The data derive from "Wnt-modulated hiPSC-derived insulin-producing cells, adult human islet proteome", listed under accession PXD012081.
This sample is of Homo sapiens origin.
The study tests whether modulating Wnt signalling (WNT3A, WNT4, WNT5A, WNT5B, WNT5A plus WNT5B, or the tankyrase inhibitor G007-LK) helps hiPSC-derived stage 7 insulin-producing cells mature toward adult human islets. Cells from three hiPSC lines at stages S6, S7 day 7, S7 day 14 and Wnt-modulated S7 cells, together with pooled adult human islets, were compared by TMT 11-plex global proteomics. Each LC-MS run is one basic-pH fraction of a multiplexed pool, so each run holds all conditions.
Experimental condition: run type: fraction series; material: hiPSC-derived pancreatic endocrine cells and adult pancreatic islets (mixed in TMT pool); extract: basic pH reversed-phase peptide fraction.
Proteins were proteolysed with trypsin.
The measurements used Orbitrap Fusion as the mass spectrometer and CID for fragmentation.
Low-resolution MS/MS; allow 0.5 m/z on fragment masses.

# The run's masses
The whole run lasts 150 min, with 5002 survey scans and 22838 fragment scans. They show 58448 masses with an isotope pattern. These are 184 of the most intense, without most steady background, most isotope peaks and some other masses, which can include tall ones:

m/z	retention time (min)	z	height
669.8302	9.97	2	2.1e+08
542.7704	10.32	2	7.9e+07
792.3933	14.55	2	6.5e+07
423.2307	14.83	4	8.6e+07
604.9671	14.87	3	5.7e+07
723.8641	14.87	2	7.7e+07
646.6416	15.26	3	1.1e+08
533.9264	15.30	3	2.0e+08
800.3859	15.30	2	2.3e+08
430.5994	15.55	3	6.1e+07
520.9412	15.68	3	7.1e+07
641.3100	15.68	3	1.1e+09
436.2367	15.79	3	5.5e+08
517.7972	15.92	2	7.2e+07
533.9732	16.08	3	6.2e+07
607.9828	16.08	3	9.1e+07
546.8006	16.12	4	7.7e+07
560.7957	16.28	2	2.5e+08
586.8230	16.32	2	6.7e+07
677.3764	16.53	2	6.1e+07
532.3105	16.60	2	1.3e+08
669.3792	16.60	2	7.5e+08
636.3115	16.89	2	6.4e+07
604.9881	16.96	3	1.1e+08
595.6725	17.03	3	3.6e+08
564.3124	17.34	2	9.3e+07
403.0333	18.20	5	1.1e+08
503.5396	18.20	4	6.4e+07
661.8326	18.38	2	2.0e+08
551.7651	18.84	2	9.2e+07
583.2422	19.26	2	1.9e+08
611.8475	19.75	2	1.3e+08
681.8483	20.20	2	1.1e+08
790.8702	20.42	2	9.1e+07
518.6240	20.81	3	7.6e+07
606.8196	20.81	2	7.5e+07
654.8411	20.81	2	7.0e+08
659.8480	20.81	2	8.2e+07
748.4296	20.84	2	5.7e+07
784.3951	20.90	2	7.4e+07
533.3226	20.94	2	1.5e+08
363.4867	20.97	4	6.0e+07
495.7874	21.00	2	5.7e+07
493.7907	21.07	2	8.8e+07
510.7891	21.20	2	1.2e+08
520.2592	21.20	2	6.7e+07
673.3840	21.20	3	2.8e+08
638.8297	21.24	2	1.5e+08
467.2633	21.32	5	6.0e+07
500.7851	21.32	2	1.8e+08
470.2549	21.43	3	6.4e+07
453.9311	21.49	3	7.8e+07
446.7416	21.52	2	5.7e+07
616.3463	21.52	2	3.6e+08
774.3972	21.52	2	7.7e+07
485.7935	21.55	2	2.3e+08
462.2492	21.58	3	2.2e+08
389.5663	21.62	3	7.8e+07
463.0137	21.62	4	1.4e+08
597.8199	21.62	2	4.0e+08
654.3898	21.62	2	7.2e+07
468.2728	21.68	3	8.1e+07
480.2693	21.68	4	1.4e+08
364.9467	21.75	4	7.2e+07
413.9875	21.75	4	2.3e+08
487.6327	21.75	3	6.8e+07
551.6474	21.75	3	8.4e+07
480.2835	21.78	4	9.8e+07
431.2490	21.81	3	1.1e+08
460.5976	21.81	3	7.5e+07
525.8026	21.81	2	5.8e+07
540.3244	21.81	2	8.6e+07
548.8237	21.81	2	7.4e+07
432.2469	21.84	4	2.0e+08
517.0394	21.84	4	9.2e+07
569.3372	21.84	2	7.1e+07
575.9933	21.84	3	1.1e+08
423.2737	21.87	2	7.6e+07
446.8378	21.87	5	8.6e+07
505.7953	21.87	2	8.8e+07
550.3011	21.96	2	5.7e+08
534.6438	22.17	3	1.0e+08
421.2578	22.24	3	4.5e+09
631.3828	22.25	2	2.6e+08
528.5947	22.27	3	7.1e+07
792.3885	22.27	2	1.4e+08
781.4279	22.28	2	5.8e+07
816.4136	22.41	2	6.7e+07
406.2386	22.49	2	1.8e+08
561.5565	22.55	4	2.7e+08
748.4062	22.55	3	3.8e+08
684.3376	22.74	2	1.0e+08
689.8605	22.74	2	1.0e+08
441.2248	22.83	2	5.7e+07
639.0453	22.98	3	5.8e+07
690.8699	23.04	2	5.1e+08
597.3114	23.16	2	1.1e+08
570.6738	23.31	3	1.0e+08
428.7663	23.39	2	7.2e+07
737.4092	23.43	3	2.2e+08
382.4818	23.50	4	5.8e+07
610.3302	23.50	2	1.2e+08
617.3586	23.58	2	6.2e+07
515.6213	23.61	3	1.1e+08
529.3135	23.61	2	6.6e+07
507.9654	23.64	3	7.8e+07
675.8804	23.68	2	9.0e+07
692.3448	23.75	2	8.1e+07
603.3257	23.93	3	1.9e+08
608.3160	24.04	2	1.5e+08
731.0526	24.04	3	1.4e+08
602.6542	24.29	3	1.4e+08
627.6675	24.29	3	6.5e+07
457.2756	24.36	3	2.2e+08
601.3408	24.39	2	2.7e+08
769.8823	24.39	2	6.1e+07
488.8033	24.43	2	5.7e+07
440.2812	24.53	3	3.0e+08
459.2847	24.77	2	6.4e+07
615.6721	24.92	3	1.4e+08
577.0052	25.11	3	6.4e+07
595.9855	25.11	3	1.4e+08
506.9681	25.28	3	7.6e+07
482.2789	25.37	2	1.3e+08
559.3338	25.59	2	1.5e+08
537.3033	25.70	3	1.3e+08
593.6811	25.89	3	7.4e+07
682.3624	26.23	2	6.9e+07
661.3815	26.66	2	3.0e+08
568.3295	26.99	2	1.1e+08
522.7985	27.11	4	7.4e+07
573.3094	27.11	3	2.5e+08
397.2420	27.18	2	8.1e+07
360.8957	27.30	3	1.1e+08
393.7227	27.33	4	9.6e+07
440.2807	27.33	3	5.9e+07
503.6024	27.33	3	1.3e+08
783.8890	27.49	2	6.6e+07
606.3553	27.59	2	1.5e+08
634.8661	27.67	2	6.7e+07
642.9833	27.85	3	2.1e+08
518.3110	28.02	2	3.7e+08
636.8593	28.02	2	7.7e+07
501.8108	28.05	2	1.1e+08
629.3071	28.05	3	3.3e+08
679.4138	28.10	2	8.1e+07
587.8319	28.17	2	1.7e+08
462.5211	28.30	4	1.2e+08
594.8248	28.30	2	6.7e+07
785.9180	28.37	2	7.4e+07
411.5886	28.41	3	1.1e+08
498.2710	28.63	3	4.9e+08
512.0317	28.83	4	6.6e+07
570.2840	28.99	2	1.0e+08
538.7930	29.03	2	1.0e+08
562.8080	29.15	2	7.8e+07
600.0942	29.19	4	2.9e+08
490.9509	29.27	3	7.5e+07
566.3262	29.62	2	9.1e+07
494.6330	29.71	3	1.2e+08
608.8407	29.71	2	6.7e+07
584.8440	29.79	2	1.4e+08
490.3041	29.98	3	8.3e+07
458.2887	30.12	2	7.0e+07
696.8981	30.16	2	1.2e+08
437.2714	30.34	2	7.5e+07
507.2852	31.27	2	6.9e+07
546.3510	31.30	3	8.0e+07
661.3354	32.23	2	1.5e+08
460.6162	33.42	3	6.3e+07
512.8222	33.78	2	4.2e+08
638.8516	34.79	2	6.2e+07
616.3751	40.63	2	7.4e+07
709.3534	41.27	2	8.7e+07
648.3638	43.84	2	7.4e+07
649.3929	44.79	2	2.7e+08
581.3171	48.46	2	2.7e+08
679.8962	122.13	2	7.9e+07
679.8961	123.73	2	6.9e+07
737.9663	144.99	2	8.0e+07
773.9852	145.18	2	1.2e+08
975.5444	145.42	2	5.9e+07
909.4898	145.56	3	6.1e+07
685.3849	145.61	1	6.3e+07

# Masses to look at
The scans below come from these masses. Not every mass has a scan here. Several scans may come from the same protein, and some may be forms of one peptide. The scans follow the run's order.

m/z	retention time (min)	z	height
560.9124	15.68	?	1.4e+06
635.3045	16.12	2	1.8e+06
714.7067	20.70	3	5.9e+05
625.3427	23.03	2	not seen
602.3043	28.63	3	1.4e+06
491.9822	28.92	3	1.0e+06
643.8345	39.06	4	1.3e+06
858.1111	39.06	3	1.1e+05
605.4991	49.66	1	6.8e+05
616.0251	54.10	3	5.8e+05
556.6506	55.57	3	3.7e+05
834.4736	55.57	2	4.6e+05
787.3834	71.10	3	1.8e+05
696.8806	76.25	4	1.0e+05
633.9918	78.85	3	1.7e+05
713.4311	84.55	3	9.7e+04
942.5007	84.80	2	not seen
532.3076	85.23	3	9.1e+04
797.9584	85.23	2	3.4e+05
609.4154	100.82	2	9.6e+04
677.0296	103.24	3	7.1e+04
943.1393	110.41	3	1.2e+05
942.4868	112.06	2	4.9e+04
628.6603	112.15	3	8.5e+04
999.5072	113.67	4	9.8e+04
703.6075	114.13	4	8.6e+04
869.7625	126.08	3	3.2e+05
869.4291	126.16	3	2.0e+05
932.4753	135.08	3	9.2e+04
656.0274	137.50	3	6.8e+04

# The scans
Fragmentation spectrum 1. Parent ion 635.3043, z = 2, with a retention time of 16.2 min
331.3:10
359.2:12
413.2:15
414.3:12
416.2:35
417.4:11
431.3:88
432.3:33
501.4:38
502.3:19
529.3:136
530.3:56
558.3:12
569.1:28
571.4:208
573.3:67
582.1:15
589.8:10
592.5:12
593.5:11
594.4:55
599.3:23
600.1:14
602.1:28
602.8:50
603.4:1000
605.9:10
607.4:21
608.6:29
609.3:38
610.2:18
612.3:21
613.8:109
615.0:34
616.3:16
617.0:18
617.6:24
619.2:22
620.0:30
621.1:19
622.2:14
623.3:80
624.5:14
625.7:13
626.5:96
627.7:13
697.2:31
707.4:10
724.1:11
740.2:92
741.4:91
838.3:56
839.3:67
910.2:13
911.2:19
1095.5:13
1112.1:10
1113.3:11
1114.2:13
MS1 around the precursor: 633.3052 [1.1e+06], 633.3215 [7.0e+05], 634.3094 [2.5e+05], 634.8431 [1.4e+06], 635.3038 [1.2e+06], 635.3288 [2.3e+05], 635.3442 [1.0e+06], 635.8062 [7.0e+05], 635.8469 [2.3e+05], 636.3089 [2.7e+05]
Proposed peptides:
1. [TMT6plex]-VEDVM[Oxidation]M[Oxidation]ER, 90%
Fragment assignments:
mz,ion
573.3,b3
626.5,prec-H2O++
697.2,y5

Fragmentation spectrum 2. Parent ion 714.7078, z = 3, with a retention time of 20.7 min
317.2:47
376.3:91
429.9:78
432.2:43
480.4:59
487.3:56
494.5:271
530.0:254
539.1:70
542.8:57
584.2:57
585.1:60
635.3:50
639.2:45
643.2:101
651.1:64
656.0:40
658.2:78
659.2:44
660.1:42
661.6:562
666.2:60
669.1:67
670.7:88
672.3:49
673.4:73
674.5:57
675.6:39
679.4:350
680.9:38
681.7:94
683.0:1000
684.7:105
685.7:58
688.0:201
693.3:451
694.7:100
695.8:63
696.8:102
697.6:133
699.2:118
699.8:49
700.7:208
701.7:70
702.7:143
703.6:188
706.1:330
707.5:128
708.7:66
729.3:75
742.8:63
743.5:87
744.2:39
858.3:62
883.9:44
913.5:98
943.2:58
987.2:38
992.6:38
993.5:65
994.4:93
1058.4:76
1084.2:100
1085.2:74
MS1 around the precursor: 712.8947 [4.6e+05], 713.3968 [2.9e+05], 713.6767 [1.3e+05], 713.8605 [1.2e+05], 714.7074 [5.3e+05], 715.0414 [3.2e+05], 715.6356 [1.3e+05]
Proposed peptides:
1. [TMT6plex]-K[TMT6plex]AAEEAPEEAPEDAAR, 98%
Fragment assignments:
mz,ion
317.2,y3
432.2,y4
494.5,y9++ or b5++
530.0,b6++
542.8,y10++
643.2,b8++ or y12++
707.5,y13++ or b9++
729.3,y7
913.5,b13++

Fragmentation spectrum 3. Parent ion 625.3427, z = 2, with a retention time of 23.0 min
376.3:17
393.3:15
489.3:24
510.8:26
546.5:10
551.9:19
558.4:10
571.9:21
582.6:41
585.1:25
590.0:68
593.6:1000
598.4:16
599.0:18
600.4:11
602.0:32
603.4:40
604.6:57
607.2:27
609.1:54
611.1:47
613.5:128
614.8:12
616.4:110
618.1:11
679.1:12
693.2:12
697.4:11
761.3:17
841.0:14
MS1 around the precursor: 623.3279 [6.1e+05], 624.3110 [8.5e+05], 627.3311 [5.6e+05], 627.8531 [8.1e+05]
Proposed peptides:
1. [TMT6plex]-M[Oxidation]LAAESINR, 90%
Fragment assignments:
mz,ion
489.3,y4
616.4,prec-H2O++

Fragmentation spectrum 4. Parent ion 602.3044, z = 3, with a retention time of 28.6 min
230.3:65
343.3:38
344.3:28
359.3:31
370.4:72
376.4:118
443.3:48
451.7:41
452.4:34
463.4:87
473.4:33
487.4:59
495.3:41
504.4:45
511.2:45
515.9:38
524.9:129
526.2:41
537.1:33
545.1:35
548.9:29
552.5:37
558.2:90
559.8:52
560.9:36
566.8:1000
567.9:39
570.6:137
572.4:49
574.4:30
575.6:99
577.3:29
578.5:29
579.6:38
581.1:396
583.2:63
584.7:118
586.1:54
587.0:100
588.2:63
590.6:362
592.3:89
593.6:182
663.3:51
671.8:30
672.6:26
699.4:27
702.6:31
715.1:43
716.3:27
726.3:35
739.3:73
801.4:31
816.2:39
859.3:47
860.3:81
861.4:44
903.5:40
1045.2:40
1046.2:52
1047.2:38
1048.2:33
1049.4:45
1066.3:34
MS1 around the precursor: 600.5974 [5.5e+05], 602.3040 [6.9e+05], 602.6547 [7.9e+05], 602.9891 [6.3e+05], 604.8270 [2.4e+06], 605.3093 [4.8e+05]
Proposed peptides:
1. [TMT6plex]-C[Carbamidomethyl]LQANSYM[Oxidation]ESK[TMT6plex], 99%
Fragment assignments:
mz,ion
376.4,y1
451.7,y5++
463.4,y2
495.3,y6++
524.9,b7-H2O++
552.5,y7++
592.3,y3
739.3,y4
903.5,b6

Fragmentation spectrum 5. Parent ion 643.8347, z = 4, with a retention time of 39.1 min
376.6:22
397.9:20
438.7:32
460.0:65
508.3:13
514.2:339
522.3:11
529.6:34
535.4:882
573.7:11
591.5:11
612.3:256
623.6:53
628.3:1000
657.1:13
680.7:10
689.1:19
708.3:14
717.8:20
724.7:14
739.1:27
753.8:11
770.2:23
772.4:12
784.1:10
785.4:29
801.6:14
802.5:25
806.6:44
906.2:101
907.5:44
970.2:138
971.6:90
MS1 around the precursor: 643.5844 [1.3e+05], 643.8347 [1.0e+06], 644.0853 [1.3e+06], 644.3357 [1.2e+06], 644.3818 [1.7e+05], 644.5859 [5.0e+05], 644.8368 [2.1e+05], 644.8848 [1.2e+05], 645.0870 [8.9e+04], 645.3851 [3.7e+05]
Proposed peptides:
1. [TMT6plex]-EYWM[Oxidation]DPEGEM[Oxidation]K[TMT6plex]PGRK[TMT6plex], 99%
Fragment assignments:
mz,ion
514.2,y2-H2O
535.4,y10+++
970.2,b5

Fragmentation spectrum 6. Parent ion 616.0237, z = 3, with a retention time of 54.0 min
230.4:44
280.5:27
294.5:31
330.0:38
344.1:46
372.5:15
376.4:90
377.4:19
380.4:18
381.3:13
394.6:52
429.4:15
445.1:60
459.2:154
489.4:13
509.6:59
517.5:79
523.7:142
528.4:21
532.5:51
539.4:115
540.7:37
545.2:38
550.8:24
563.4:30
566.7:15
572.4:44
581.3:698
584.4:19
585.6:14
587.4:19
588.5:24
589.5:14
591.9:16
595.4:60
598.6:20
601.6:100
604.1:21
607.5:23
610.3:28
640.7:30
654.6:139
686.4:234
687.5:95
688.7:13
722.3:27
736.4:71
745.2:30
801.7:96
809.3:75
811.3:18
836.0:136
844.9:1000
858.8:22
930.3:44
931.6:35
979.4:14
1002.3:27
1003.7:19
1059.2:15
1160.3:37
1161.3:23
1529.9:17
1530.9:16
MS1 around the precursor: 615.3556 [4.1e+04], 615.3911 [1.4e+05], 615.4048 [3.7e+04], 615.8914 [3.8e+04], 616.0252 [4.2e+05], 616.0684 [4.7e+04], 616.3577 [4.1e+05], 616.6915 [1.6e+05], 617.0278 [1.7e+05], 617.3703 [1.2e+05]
Proposed peptides:
1. [TMT6plex]-K[TMT6plex]VTEEDFYK[TMT6plex], 99%
Fragment assignments:
mz,ion
294.5,b1++
376.4,y1
377.4,y1 M+1
394.6,b3++
459.2,b4++
523.7,b5++
539.4,y2
610.3,prec-H2O+++
654.6,b7++
686.4,y3
687.5,y3 M+1
801.7,y4

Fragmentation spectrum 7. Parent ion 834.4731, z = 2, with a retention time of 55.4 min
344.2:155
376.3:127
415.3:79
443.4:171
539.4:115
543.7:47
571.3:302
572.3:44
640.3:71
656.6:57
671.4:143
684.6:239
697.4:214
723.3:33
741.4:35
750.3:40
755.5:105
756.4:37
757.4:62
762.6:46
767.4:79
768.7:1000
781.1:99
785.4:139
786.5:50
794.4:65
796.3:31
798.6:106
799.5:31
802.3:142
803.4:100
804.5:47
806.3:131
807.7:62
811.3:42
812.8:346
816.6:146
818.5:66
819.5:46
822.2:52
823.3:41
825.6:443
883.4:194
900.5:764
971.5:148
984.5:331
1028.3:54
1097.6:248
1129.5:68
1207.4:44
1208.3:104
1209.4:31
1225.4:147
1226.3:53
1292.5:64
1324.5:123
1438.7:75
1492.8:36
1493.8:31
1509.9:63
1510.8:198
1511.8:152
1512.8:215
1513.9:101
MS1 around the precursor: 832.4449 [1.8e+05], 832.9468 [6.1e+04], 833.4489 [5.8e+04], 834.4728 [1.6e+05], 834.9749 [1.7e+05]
Proposed peptides:
1. [TMT6plex]-NVQLTDAGTYK[TMT6plex], 99%
Fragment assignments:
mz,ion
344.2,b1
376.3,y1
415.3,a2
443.4,b2
539.4,y2
571.3,b3
572.3,b3 M+1
640.3,y3
684.6,b4
697.4,y4
757.4,a5
767.4,b5-H2O
785.4,b5
786.5,b5 M+1
825.6,prec-H2O++
883.4,y6
900.5,b6
971.5,b7
984.5,y7
1097.6,y8
1129.5,b9
1292.5,b10

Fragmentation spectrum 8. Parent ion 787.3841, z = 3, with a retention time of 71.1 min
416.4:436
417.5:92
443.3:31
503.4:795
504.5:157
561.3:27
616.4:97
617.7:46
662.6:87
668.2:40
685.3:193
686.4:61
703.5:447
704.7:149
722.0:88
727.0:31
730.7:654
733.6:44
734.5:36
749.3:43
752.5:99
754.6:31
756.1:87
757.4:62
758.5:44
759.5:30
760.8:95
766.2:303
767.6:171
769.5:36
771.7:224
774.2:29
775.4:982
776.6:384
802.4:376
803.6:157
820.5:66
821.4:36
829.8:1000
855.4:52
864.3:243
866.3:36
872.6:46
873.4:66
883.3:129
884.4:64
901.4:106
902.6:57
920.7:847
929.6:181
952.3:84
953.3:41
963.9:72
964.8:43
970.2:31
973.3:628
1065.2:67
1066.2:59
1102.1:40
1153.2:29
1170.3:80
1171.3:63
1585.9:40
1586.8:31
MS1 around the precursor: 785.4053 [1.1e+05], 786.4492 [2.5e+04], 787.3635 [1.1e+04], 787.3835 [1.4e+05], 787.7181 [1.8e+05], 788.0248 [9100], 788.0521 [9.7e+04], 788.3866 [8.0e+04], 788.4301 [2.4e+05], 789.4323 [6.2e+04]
Proposed peptides:
1. [TMT6plex]-C[Carbamidomethyl]GNTIPDDDNQVVSLSPGSR, 99%
Fragment assignments:
mz,ion
416.4,y4
417.5,y4 M+1
503.4,y5
504.5,y5 M+1
561.3,b3
616.4,y6
662.6,b4
685.3,y7-H2O
703.5,y7
730.7,b11++
775.4,b5
802.4,y8
820.5,b13-H2O++
829.8,b13++
855.4,b6-NH3
864.3,b14-H2O++
872.6,b6
901.4,y9
920.7,b15-H2O++
929.6,b15++
973.3,b16++
1585.9,y15
1586.8,y15 M+1

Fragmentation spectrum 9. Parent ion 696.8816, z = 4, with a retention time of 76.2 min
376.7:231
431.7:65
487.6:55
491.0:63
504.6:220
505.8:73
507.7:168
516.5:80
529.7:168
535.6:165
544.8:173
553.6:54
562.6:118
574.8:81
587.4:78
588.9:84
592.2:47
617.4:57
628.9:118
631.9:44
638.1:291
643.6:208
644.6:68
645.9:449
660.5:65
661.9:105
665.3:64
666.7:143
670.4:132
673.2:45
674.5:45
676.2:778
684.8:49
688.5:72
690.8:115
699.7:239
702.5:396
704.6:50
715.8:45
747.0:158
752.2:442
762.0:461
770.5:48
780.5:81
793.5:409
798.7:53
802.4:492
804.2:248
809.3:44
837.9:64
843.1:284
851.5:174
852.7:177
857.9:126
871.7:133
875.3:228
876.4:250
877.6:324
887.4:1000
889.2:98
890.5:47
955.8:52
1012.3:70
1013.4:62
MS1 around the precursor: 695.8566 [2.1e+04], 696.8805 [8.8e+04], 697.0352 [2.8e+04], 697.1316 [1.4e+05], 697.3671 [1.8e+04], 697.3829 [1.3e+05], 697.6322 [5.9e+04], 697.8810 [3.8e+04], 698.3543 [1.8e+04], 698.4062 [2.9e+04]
Proposed peptides:
1. [TMT6plex]-K[TMT6plex]C[Carbamidomethyl]GGPGC[Carbamidomethyl]GGLVTVAHNAWQK[TMT6plex], 90%
Fragment assignments:
mz,ion
504.6,y2
505.8,y2 M+1
587.4,b1
802.4,b12++
851.5,b13++
875.3,y5
887.4,b14++
955.8,b15++

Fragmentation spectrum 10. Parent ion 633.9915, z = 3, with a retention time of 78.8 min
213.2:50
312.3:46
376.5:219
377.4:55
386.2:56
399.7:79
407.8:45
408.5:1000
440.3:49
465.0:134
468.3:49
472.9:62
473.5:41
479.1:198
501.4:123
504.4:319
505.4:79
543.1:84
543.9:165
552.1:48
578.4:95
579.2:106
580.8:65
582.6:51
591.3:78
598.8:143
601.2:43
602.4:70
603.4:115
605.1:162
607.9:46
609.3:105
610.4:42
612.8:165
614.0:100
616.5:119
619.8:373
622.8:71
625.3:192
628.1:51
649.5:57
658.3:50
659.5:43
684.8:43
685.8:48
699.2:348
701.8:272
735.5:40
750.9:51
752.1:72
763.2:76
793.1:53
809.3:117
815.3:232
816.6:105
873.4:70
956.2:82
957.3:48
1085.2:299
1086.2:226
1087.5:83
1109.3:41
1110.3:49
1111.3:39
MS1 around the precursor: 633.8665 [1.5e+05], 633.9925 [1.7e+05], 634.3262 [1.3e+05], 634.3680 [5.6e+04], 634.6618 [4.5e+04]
Proposed peptides:
1. [TMT6plex]-M[Oxidation]IDM[Oxidation]GFEPDVQK[TMT6plex], 99%
Fragment assignments:
mz,ion
408.5,y5++
472.9,y6++
479.1,b6++
504.4,y2
505.4,y2 M+1
543.1,b7++
603.4,y3
605.1,b3
699.2,b10++
752.1,b4
809.3,b5
815.3,y5
956.2,b6
957.3,b6 M+1
1085.2,b7
1086.2,b7 M+1

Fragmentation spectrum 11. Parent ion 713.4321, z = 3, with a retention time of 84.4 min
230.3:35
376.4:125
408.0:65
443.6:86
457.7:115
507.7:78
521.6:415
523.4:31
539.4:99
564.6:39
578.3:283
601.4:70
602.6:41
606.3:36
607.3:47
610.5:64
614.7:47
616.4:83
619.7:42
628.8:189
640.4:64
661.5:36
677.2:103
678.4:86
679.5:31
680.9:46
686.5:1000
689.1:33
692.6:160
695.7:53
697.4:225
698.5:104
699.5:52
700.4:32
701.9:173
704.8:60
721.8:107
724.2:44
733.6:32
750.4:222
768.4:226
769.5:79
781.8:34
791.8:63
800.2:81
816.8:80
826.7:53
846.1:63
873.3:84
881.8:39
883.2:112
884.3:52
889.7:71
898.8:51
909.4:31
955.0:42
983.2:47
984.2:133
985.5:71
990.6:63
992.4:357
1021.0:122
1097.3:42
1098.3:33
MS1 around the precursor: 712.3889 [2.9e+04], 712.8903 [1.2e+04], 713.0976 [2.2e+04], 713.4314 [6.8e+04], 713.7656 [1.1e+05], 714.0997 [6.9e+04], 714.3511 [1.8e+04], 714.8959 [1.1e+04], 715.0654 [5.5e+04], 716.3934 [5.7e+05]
Relative to scan 7, the neutral mass is about 470.34 Da heavier. Recurring here: that scan's y1, y2, y3 and y4.
Proposed peptides:
1. [TMT6plex]-LK[TMT6plex]NVQLTDAGTYK[TMT6plex], 99%
Fragment assignments:
mz,ion
376.4,y1
457.7,b4++
521.6,b5++
539.4,y2
578.3,b6++
628.8,b7++
640.4,y3
677.2,b8-H2O++
697.4,y4
698.5,y4 M+1
721.8,b9++
750.4,y5-H2O or b10++
768.4,y5
769.5,y5 M+1

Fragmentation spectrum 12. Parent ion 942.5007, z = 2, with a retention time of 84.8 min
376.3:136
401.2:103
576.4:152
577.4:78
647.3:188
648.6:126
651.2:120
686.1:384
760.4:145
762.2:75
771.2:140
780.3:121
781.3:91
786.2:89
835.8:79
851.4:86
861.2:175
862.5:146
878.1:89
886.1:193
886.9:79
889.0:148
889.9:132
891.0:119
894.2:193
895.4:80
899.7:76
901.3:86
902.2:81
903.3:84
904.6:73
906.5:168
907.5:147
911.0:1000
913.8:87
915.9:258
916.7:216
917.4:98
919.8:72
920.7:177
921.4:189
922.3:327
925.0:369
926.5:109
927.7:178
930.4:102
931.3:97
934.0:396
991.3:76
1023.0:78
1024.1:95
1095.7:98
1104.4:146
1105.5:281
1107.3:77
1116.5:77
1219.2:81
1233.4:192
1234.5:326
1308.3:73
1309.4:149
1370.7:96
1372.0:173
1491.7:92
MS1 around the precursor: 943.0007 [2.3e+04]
Proposed peptides:
1. [Acetyl]-ATEGLHENETLASLK[TMT6plex], 99%
Fragment assignments:
mz,ion
376.3,y1
401.2,b4
576.4,y3
577.4,y3 M+1
647.3,y4
651.2,b6
686.1,y10++
760.4,y5
762.2,b7-H2O
780.3,b7
835.8,y13++
861.2,y6
886.1,y14++
894.2,b8
1023.0,b9
1104.4,y8
1107.3,b10-NH3
1233.4,y9
1308.3,b12
1370.7,y10

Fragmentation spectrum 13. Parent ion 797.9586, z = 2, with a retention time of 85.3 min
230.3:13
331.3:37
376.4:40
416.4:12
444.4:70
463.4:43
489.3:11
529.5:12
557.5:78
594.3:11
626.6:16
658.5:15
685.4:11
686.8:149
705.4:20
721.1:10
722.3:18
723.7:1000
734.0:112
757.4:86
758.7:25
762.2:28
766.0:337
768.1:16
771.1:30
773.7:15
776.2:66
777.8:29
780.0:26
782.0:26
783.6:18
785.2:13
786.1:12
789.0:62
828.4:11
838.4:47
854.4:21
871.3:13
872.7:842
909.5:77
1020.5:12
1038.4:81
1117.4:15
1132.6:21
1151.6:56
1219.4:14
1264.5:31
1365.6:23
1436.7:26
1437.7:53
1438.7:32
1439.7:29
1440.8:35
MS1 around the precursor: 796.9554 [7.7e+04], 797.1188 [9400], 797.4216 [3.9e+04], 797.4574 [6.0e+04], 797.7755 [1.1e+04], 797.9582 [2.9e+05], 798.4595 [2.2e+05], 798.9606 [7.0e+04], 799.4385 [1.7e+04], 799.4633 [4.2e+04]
Proposed peptides:
1. [TMT6plex]-TLLEADPYSK[TMT6plex], 99%
Fragment assignments:
mz,ion
331.3,b1
376.4,y1
444.4,b2
463.4,y2
557.5,b3
686.8,b4
723.7,y4
757.4,b5
789.0,prec-H2O++
838.4,y5
872.7,b6
909.5,y6
1038.4,y7
1132.6,b8
1151.6,y8

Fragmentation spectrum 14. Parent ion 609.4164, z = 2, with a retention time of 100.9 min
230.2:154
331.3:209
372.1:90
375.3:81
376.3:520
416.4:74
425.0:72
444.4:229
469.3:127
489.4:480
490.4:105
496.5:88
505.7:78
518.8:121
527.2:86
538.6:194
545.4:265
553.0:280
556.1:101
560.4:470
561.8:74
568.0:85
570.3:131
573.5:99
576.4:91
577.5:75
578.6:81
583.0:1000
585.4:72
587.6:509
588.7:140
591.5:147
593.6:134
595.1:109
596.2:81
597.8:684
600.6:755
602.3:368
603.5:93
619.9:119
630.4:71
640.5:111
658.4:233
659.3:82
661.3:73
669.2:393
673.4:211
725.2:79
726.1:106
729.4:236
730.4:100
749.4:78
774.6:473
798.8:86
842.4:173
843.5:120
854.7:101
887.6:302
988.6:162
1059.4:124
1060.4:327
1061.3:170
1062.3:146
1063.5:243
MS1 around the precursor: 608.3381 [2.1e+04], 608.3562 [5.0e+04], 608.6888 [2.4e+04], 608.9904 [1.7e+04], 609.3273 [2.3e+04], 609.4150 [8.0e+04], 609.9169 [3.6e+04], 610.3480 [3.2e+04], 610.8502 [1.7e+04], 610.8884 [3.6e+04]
Proposed peptides:
1. [TMT6plex]-TITIALK[TMT6plex], 85%
2. [TMT6plex]-TLTLAIK[TMT6plex], 15%
Fragment assignments (top candidate):
mz,ion
331.3,b1
376.3,y1
416.4,a2
444.4,b2
489.4,y2
490.4,y2 M+1
545.4,b3
560.4,y3
600.6,prec-H2O++
630.4,a4
640.5,b4-H2O
658.4,b4
659.3,b4 M+1
673.4,y4
729.4,b5
730.4,b5 M+1
774.6,y5
842.4,b6
843.5,b6 M+1
887.6,y6

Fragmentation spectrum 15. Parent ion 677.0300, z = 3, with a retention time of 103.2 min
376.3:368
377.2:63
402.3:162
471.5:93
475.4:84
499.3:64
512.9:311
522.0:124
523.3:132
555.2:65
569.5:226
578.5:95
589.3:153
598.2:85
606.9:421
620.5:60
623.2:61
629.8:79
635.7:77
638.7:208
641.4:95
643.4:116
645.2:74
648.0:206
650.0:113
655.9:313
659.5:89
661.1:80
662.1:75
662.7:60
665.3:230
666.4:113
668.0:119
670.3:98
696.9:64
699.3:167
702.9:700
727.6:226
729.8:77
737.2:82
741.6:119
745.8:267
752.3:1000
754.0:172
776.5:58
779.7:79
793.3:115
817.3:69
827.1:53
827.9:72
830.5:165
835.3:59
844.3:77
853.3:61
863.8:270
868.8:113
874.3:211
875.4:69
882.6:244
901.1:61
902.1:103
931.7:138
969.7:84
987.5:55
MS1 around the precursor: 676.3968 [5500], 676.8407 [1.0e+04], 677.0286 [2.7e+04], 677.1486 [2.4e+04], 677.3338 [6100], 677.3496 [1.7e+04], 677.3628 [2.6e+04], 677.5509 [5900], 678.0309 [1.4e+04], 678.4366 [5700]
Proposed peptides:
1. [TMT6plex]-HGFNQQTLGFFM[Oxidation]K[TMT6plex], 99%
Fragment assignments:
mz,ion
376.3,y1
377.2,y1 M+1
471.5,b6++
512.9,b7-H2O++
522.0,b7++
523.3,y2
569.5,b8-H2O++
578.5,b8++
606.9,b9++
670.3,y3
754.0,b11++
987.5,y6

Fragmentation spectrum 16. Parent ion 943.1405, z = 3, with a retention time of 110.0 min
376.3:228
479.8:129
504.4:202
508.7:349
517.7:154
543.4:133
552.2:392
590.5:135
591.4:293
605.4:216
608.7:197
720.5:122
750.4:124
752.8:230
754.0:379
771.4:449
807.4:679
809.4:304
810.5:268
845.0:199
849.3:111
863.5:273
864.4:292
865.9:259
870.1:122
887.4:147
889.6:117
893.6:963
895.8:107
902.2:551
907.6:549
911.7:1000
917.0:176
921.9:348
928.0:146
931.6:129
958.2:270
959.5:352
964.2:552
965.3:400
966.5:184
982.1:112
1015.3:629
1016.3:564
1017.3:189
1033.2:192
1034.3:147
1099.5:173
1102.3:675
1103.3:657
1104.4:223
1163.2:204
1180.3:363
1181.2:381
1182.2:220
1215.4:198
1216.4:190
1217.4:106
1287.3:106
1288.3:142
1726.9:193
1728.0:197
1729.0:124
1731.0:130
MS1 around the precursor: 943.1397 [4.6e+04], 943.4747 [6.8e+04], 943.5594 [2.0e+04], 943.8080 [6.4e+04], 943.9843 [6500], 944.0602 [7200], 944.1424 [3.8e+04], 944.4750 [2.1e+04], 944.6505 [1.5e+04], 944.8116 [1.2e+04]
Proposed peptides: not identified

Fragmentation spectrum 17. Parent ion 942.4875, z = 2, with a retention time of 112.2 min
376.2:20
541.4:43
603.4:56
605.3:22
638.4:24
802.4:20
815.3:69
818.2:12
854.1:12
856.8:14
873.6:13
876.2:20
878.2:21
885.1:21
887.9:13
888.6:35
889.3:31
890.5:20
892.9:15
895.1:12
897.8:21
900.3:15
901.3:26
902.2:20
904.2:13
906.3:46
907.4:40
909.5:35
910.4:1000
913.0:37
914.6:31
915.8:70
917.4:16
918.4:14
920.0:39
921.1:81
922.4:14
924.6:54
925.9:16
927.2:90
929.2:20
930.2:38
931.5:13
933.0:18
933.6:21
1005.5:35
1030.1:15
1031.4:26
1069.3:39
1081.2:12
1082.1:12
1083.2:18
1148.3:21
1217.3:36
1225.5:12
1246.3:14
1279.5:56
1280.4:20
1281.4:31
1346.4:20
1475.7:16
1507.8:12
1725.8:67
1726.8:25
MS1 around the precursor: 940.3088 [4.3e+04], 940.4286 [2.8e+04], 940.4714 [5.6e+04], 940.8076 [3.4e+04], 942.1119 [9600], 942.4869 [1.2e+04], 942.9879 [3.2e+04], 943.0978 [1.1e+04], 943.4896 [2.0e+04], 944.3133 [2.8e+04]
Against scan 10, the neutral mass is about 15.99 Da lighter. Shared peaks include that scan's b3, y3 and y5. Shifted by that mass: scan 10's b7 to 1069.3.
Proposed peptides:
1. [TMT6plex]-M[Oxidation]IDMGFEPDVQK[TMT6plex], 90%
Fragment assignments:
mz,ion
376.2,y1
603.4,y3
605.3,b3
815.3,y5
927.2,y6-NH3
1069.3,b7
1279.5,y9
1280.4,y9 M+1
1281.4,b9

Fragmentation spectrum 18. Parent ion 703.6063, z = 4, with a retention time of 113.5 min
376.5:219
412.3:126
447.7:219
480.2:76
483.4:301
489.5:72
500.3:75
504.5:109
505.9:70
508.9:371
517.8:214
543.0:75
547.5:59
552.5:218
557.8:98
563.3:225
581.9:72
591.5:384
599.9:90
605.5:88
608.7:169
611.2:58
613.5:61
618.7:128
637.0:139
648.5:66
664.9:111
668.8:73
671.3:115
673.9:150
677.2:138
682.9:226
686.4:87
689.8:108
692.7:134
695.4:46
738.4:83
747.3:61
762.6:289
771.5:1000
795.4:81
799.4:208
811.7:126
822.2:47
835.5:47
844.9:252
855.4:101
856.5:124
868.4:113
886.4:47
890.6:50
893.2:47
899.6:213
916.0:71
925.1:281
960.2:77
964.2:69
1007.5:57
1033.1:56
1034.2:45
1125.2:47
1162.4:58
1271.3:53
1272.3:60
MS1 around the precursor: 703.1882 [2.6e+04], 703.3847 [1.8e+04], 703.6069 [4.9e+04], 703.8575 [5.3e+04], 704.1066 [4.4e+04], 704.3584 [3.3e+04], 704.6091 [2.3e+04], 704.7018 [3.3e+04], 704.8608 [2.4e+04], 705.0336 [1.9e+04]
Proposed peptides:
1. [TMT6plex]-M[Oxidation]TSQEAAC[Carbamidomethyl]FPDIISGPQQTQK[TMT6plex], 99%
Fragment assignments:
mz,ion
376.5,y1
504.5,y2
605.5,y3
664.9,y10++
835.5,y13-H2O++
844.9,y13++
855.4,b13++
893.2,b6
960.2,y15++

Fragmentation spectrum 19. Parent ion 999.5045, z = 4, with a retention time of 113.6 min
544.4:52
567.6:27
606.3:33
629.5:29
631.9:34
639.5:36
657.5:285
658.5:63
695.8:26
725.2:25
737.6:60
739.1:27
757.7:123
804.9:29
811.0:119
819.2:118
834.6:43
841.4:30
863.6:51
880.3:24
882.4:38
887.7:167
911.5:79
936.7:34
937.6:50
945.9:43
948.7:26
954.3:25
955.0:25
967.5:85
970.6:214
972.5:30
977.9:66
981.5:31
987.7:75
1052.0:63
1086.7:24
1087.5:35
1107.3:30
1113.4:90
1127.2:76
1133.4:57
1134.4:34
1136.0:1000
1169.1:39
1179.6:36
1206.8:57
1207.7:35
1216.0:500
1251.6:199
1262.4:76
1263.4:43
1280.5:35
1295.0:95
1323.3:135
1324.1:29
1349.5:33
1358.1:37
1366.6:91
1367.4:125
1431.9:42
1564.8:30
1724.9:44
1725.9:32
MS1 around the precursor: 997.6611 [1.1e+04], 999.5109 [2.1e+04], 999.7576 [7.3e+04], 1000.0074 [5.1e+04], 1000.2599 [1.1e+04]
Proposed peptides:
1. [TMT6plex]-LNSLPSEYESGSAC[Carbamidomethyl]PAQTVHYRPIN[Deamidated]LSSSENK[TMT6plex], 50%
2. [TMT6plex]-LNSLPSEYESGSAC[Carbamidomethyl]PAQTVHYRPINLSSSEN[Deamidated]K[TMT6plex], 15%
3. [TMT6plex]-LNSLPSEYESGSAC[Carbamidomethyl]PAQ[Deamidated]TVHYRPINLSSSENK[TMT6plex], 10%
4. [TMT6plex]-LNSLPSEYESGSAC[Carbamidomethyl]PAQTVHYRPINLSSSENK[TMT6plex] at M+1, 5%
Fragment assignments (top candidate):
mz,ion
544.4,b3
657.5,b4
658.5,b4 M+1
757.7,y18+++
811.0,y19+++
819.2,y12++
841.4,b6
880.3,y6
970.6,b7
1052.0,y16++
1087.5,y17++
1136.0,y18++
1179.6,b20++
1216.0,y19++
1251.6,y20++
1295.0,y21++
1323.3,y22++
1349.5,b10
1367.4,y23++
1564.8,b13
1724.9,b14
1725.9,b14 M+1

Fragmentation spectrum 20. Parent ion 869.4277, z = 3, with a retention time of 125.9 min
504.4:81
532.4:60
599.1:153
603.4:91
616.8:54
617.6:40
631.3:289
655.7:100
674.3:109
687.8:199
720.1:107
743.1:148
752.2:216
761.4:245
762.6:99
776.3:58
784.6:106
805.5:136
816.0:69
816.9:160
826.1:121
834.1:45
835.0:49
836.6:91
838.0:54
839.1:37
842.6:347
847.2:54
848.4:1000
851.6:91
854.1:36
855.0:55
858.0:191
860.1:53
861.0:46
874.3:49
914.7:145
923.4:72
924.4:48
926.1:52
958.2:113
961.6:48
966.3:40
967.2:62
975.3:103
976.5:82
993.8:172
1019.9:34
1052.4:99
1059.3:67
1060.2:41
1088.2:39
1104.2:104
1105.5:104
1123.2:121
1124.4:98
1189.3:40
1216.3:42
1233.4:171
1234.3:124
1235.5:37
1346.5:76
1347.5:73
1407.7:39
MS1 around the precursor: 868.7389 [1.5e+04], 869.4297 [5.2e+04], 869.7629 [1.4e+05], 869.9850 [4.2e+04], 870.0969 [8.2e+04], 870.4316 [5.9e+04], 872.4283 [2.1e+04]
Proposed peptides:
1. [TMT6plex]-NSTPFM[Oxidation]AEHLEETLSAVTNNR, 99%
Fragment assignments:
mz,ion
603.4,y5
674.3,y6 or y12++
752.2,b11++
761.4,y7
776.3,b5
842.6,y15++
874.3,y8
975.3,y9
1052.4,b17++
1088.2,y19++
1104.2,y10
1123.2,b8
1233.4,y11
1234.3,y11 M+1
1346.5,y12
1347.5,y12 M+1

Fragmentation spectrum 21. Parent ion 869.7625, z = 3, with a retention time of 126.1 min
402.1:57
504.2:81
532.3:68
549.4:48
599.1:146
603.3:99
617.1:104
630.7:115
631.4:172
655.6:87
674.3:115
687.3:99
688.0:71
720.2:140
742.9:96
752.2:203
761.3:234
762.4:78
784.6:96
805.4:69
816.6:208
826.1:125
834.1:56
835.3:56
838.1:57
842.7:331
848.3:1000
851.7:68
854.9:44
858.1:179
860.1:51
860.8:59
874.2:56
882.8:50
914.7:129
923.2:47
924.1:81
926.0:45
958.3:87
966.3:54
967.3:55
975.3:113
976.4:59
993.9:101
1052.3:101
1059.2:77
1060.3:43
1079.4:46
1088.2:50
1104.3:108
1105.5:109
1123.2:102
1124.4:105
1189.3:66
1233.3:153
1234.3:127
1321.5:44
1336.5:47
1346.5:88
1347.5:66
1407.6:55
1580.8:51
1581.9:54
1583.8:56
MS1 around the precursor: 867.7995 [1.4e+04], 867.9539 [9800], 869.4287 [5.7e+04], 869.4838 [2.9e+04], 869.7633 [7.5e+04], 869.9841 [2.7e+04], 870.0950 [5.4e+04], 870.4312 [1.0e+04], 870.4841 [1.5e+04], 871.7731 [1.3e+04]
Proposed peptides:
1. [TMT6plex]-NSTPFM[Oxidation]AEHLEETLSAVTNNR at M+1, 80%
2. [TMT6plex]-NSTP[Oxidation]FMAEHLEETLSAVTNNR at M+1, 15%
Fragment assignments (top candidate):
mz,ion
504.2,y4 or a3
603.3,y5
617.1,y11++
630.7,b9++
674.3,y6
687.3,b10++
752.2,b11++
761.3,y7
762.4,y7 M+1
816.6,b12++
842.7,y15++
858.1,b13-H2O++ or b13-NH3++
874.2,y8
914.7,b14-NH3++ or b14-H2O++
975.3,y9
976.4,y9 M+1
1052.3,b17++
1079.4,y19-H2O++
1088.2,y19++
1104.3,y10
1105.5,b8-H2O
1123.2,b8 or y20-H2O++
1233.3,y11
1234.3,y11 M+1
1346.5,y12
1347.5,y12 M+1

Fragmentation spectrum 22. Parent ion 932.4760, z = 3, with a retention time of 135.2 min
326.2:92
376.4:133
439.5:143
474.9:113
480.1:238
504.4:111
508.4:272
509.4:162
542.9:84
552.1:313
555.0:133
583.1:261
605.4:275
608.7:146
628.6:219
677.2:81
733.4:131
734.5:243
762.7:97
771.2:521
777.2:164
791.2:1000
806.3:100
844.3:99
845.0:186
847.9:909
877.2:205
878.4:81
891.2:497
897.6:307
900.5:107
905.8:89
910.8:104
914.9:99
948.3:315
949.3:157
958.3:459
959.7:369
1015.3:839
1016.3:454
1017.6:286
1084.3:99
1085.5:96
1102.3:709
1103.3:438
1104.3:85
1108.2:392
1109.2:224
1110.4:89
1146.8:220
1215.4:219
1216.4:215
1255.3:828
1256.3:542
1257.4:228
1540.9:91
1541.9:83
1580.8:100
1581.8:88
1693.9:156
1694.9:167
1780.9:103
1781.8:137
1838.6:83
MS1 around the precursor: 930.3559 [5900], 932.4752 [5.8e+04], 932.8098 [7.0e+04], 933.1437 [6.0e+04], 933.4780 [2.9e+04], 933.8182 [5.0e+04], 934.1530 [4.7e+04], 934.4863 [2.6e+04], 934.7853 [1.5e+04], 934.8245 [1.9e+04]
Against scan 18, the neutral mass is about 15.99 Da lighter. Shared peaks include scan 18's y2, y3 and y15++. Moved by the same mass, divided by the ion's charge: that scan's b6 to 877.2, b13++ to 847.9.
Proposed peptides:
1. [TMT6plex]-MTSQEAAC[Carbamidomethyl]FPDIISGPQQTQK[TMT6plex], 99%
Fragment assignments:
mz,ion
504.4,y2
508.4,y7++
552.1,y8++
605.4,y3
677.2,b4
733.4,y4
734.5,b11++
771.2,y12++
791.2,b12++
806.3,b5
844.3,y13++ or y5-NH3
847.9,b13++
877.2,b6
891.2,b14++
948.3,b7
949.3,b7 M+1
958.3,y6
959.7,y15++
1015.3,y7
1016.3,y7 M+1
1084.3,y8-H2O
1102.3,y8
1103.3,y8 M+1
1108.2,b8
1109.2,b8 M+1
1146.8,b19++
1215.4,y9
1255.3,b9
1256.3,b9 M+1

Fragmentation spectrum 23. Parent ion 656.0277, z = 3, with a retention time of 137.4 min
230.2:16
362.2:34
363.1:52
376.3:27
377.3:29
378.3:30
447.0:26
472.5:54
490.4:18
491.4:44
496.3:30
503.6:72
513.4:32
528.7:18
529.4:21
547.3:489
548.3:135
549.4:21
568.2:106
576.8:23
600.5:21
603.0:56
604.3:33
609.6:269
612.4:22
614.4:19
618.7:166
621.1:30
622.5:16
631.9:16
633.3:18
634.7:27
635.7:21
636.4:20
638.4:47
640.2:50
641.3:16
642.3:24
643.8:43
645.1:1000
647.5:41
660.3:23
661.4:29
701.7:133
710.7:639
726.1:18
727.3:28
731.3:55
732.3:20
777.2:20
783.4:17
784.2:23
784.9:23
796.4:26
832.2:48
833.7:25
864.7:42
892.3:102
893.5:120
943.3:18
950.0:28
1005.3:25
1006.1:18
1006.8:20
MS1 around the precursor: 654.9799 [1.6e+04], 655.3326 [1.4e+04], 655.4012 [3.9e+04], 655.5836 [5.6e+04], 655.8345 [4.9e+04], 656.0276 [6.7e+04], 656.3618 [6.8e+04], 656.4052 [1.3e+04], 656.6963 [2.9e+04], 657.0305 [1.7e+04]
Proposed peptides:
1. [TMT6plex]-ALVTYDLETAIPSSTR, 99%
Fragment assignments:
mz,ion
363.1,y3
513.4,b3
547.3,y5
548.3,y5 M+1
568.2,b8++
618.7,b9++
642.3,y6-H2O
645.1,b10-H2O++
660.3,y6
710.7,b11++
727.3,y13++
731.3,y7
732.3,y7 M+1
832.2,y8
892.3,b6

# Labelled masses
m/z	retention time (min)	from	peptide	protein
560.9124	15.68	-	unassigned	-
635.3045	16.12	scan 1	[TMT6plex]-VEDVM[Oxidation]M[Oxidation]ER	LAMB1
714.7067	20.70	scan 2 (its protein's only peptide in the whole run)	[TMT6plex]-K[TMT6plex]AAEEAPEEAPEDAAR	LIN28A (rests on one peptide)
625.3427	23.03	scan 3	[TMT6plex]-M[Oxidation]LAAESINR	ATM
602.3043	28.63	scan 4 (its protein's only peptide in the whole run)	[TMT6plex]-C[Carbamidomethyl]LQANSYM[Oxidation]ESK[TMT6plex]	CMC4 (rests on one peptide)
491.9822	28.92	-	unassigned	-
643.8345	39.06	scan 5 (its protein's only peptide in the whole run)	[TMT6plex]-EYWM[Oxidation]DPEGEM[Oxidation]K[TMT6plex]PGRK[TMT6plex]	SUB1 (rests on one peptide)
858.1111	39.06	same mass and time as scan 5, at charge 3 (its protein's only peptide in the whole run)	[TMT6plex]-EYWM[Oxidation]DPEGEM[Oxidation]K[TMT6plex]PGRK[TMT6plex]	SUB1 (rests on one peptide)
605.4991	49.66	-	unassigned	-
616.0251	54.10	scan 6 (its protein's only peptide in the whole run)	[TMT6plex]-K[TMT6plex]VTEEDFYK[TMT6plex]	CEL (rests on one peptide)
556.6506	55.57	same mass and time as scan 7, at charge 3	[TMT6plex]-NVQLTDAGTYK[TMT6plex]	VTCN1
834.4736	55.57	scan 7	[TMT6plex]-NVQLTDAGTYK[TMT6plex]	VTCN1
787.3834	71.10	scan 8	[TMT6plex]-C[Carbamidomethyl]GNTIPDDDNQVVSLSPGSR	LAMB1
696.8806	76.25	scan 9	[TMT6plex]-K[TMT6plex]C[Carbamidomethyl]GGPGC[Carbamidomethyl]GGLVTVAHNAWQK[TMT6plex]	LAMB1
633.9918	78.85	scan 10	[TMT6plex]-M[Oxidation]IDM[Oxidation]GFEPDVQK[TMT6plex]	DDX23
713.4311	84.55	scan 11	[TMT6plex]-LK[TMT6plex]NVQLTDAGTYK[TMT6plex]	VTCN1
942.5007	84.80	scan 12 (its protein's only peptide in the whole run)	[Acetyl]-ATEGLHENETLASLK[TMT6plex]	GNB5 (rests on one peptide)
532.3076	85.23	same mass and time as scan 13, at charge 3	[TMT6plex]-TLLEADPYSK[TMT6plex]	ATM
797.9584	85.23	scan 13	[TMT6plex]-TLLEADPYSK[TMT6plex]	ATM
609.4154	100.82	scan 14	[TMT6plex]-TITIALK[TMT6plex]	SYNJ1 (or a close relative)
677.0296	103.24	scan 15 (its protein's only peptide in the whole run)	[TMT6plex]-HGFNQQTLGFFM[Oxidation]K[TMT6plex]	ZMPSTE24 (rests on one peptide)
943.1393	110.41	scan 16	unassigned	-
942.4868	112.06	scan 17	[TMT6plex]-M[Oxidation]IDMGFEPDVQK[TMT6plex]	DDX23
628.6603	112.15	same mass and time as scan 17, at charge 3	[TMT6plex]-M[Oxidation]IDMGFEPDVQK[TMT6plex]	DDX23
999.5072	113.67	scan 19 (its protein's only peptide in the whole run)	[TMT6plex]-LNSLPSEYESGSAC[Carbamidomethyl]PAQTVHYRPIN[Deamidated]LSSSENK[TMT6plex] (uncertain)	PLEKHA5, if the peptide is right (rests on one peptide)
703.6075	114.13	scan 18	[TMT6plex]-M[Oxidation]TSQEAAC[Carbamidomethyl]FPDIISGPQQTQK[TMT6plex]	KDM1A
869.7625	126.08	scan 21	[TMT6plex]-NSTPFM[Oxidation]AEHLEETLSAVTNNR at M+1 (site uncertain)	EIF4ENIF1
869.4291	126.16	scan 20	[TMT6plex]-NSTPFM[Oxidation]AEHLEETLSAVTNNR	EIF4ENIF1
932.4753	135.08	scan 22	[TMT6plex]-MTSQEAAC[Carbamidomethyl]FPDIISGPQQTQK[TMT6plex]	KDM1A
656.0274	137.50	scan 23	[TMT6plex]-ALVTYDLETAIPSSTR	ATM

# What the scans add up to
- Scans 1, 8 and 9: 3 peptides of Laminin subunit beta-1 (LAMB1, P07942). These scans cover residues 643-662, 1356-1363 and 1424-1443 of its 1786 residues.
- Scans 3, 13 and 23: 3 peptides of Serine-protein kinase ATM (ATM, Q13315). These scans cover residues 1048-1057, 1087-1095 and 2045-2060 of its 3056 residues.
- Scans 7 and 11: 2 peptides of V-set domain-containing T-cell activation inhibitor 1 (VTCN1, Q7Z7D3). These scans cover residues 117-129 of its 282 residues.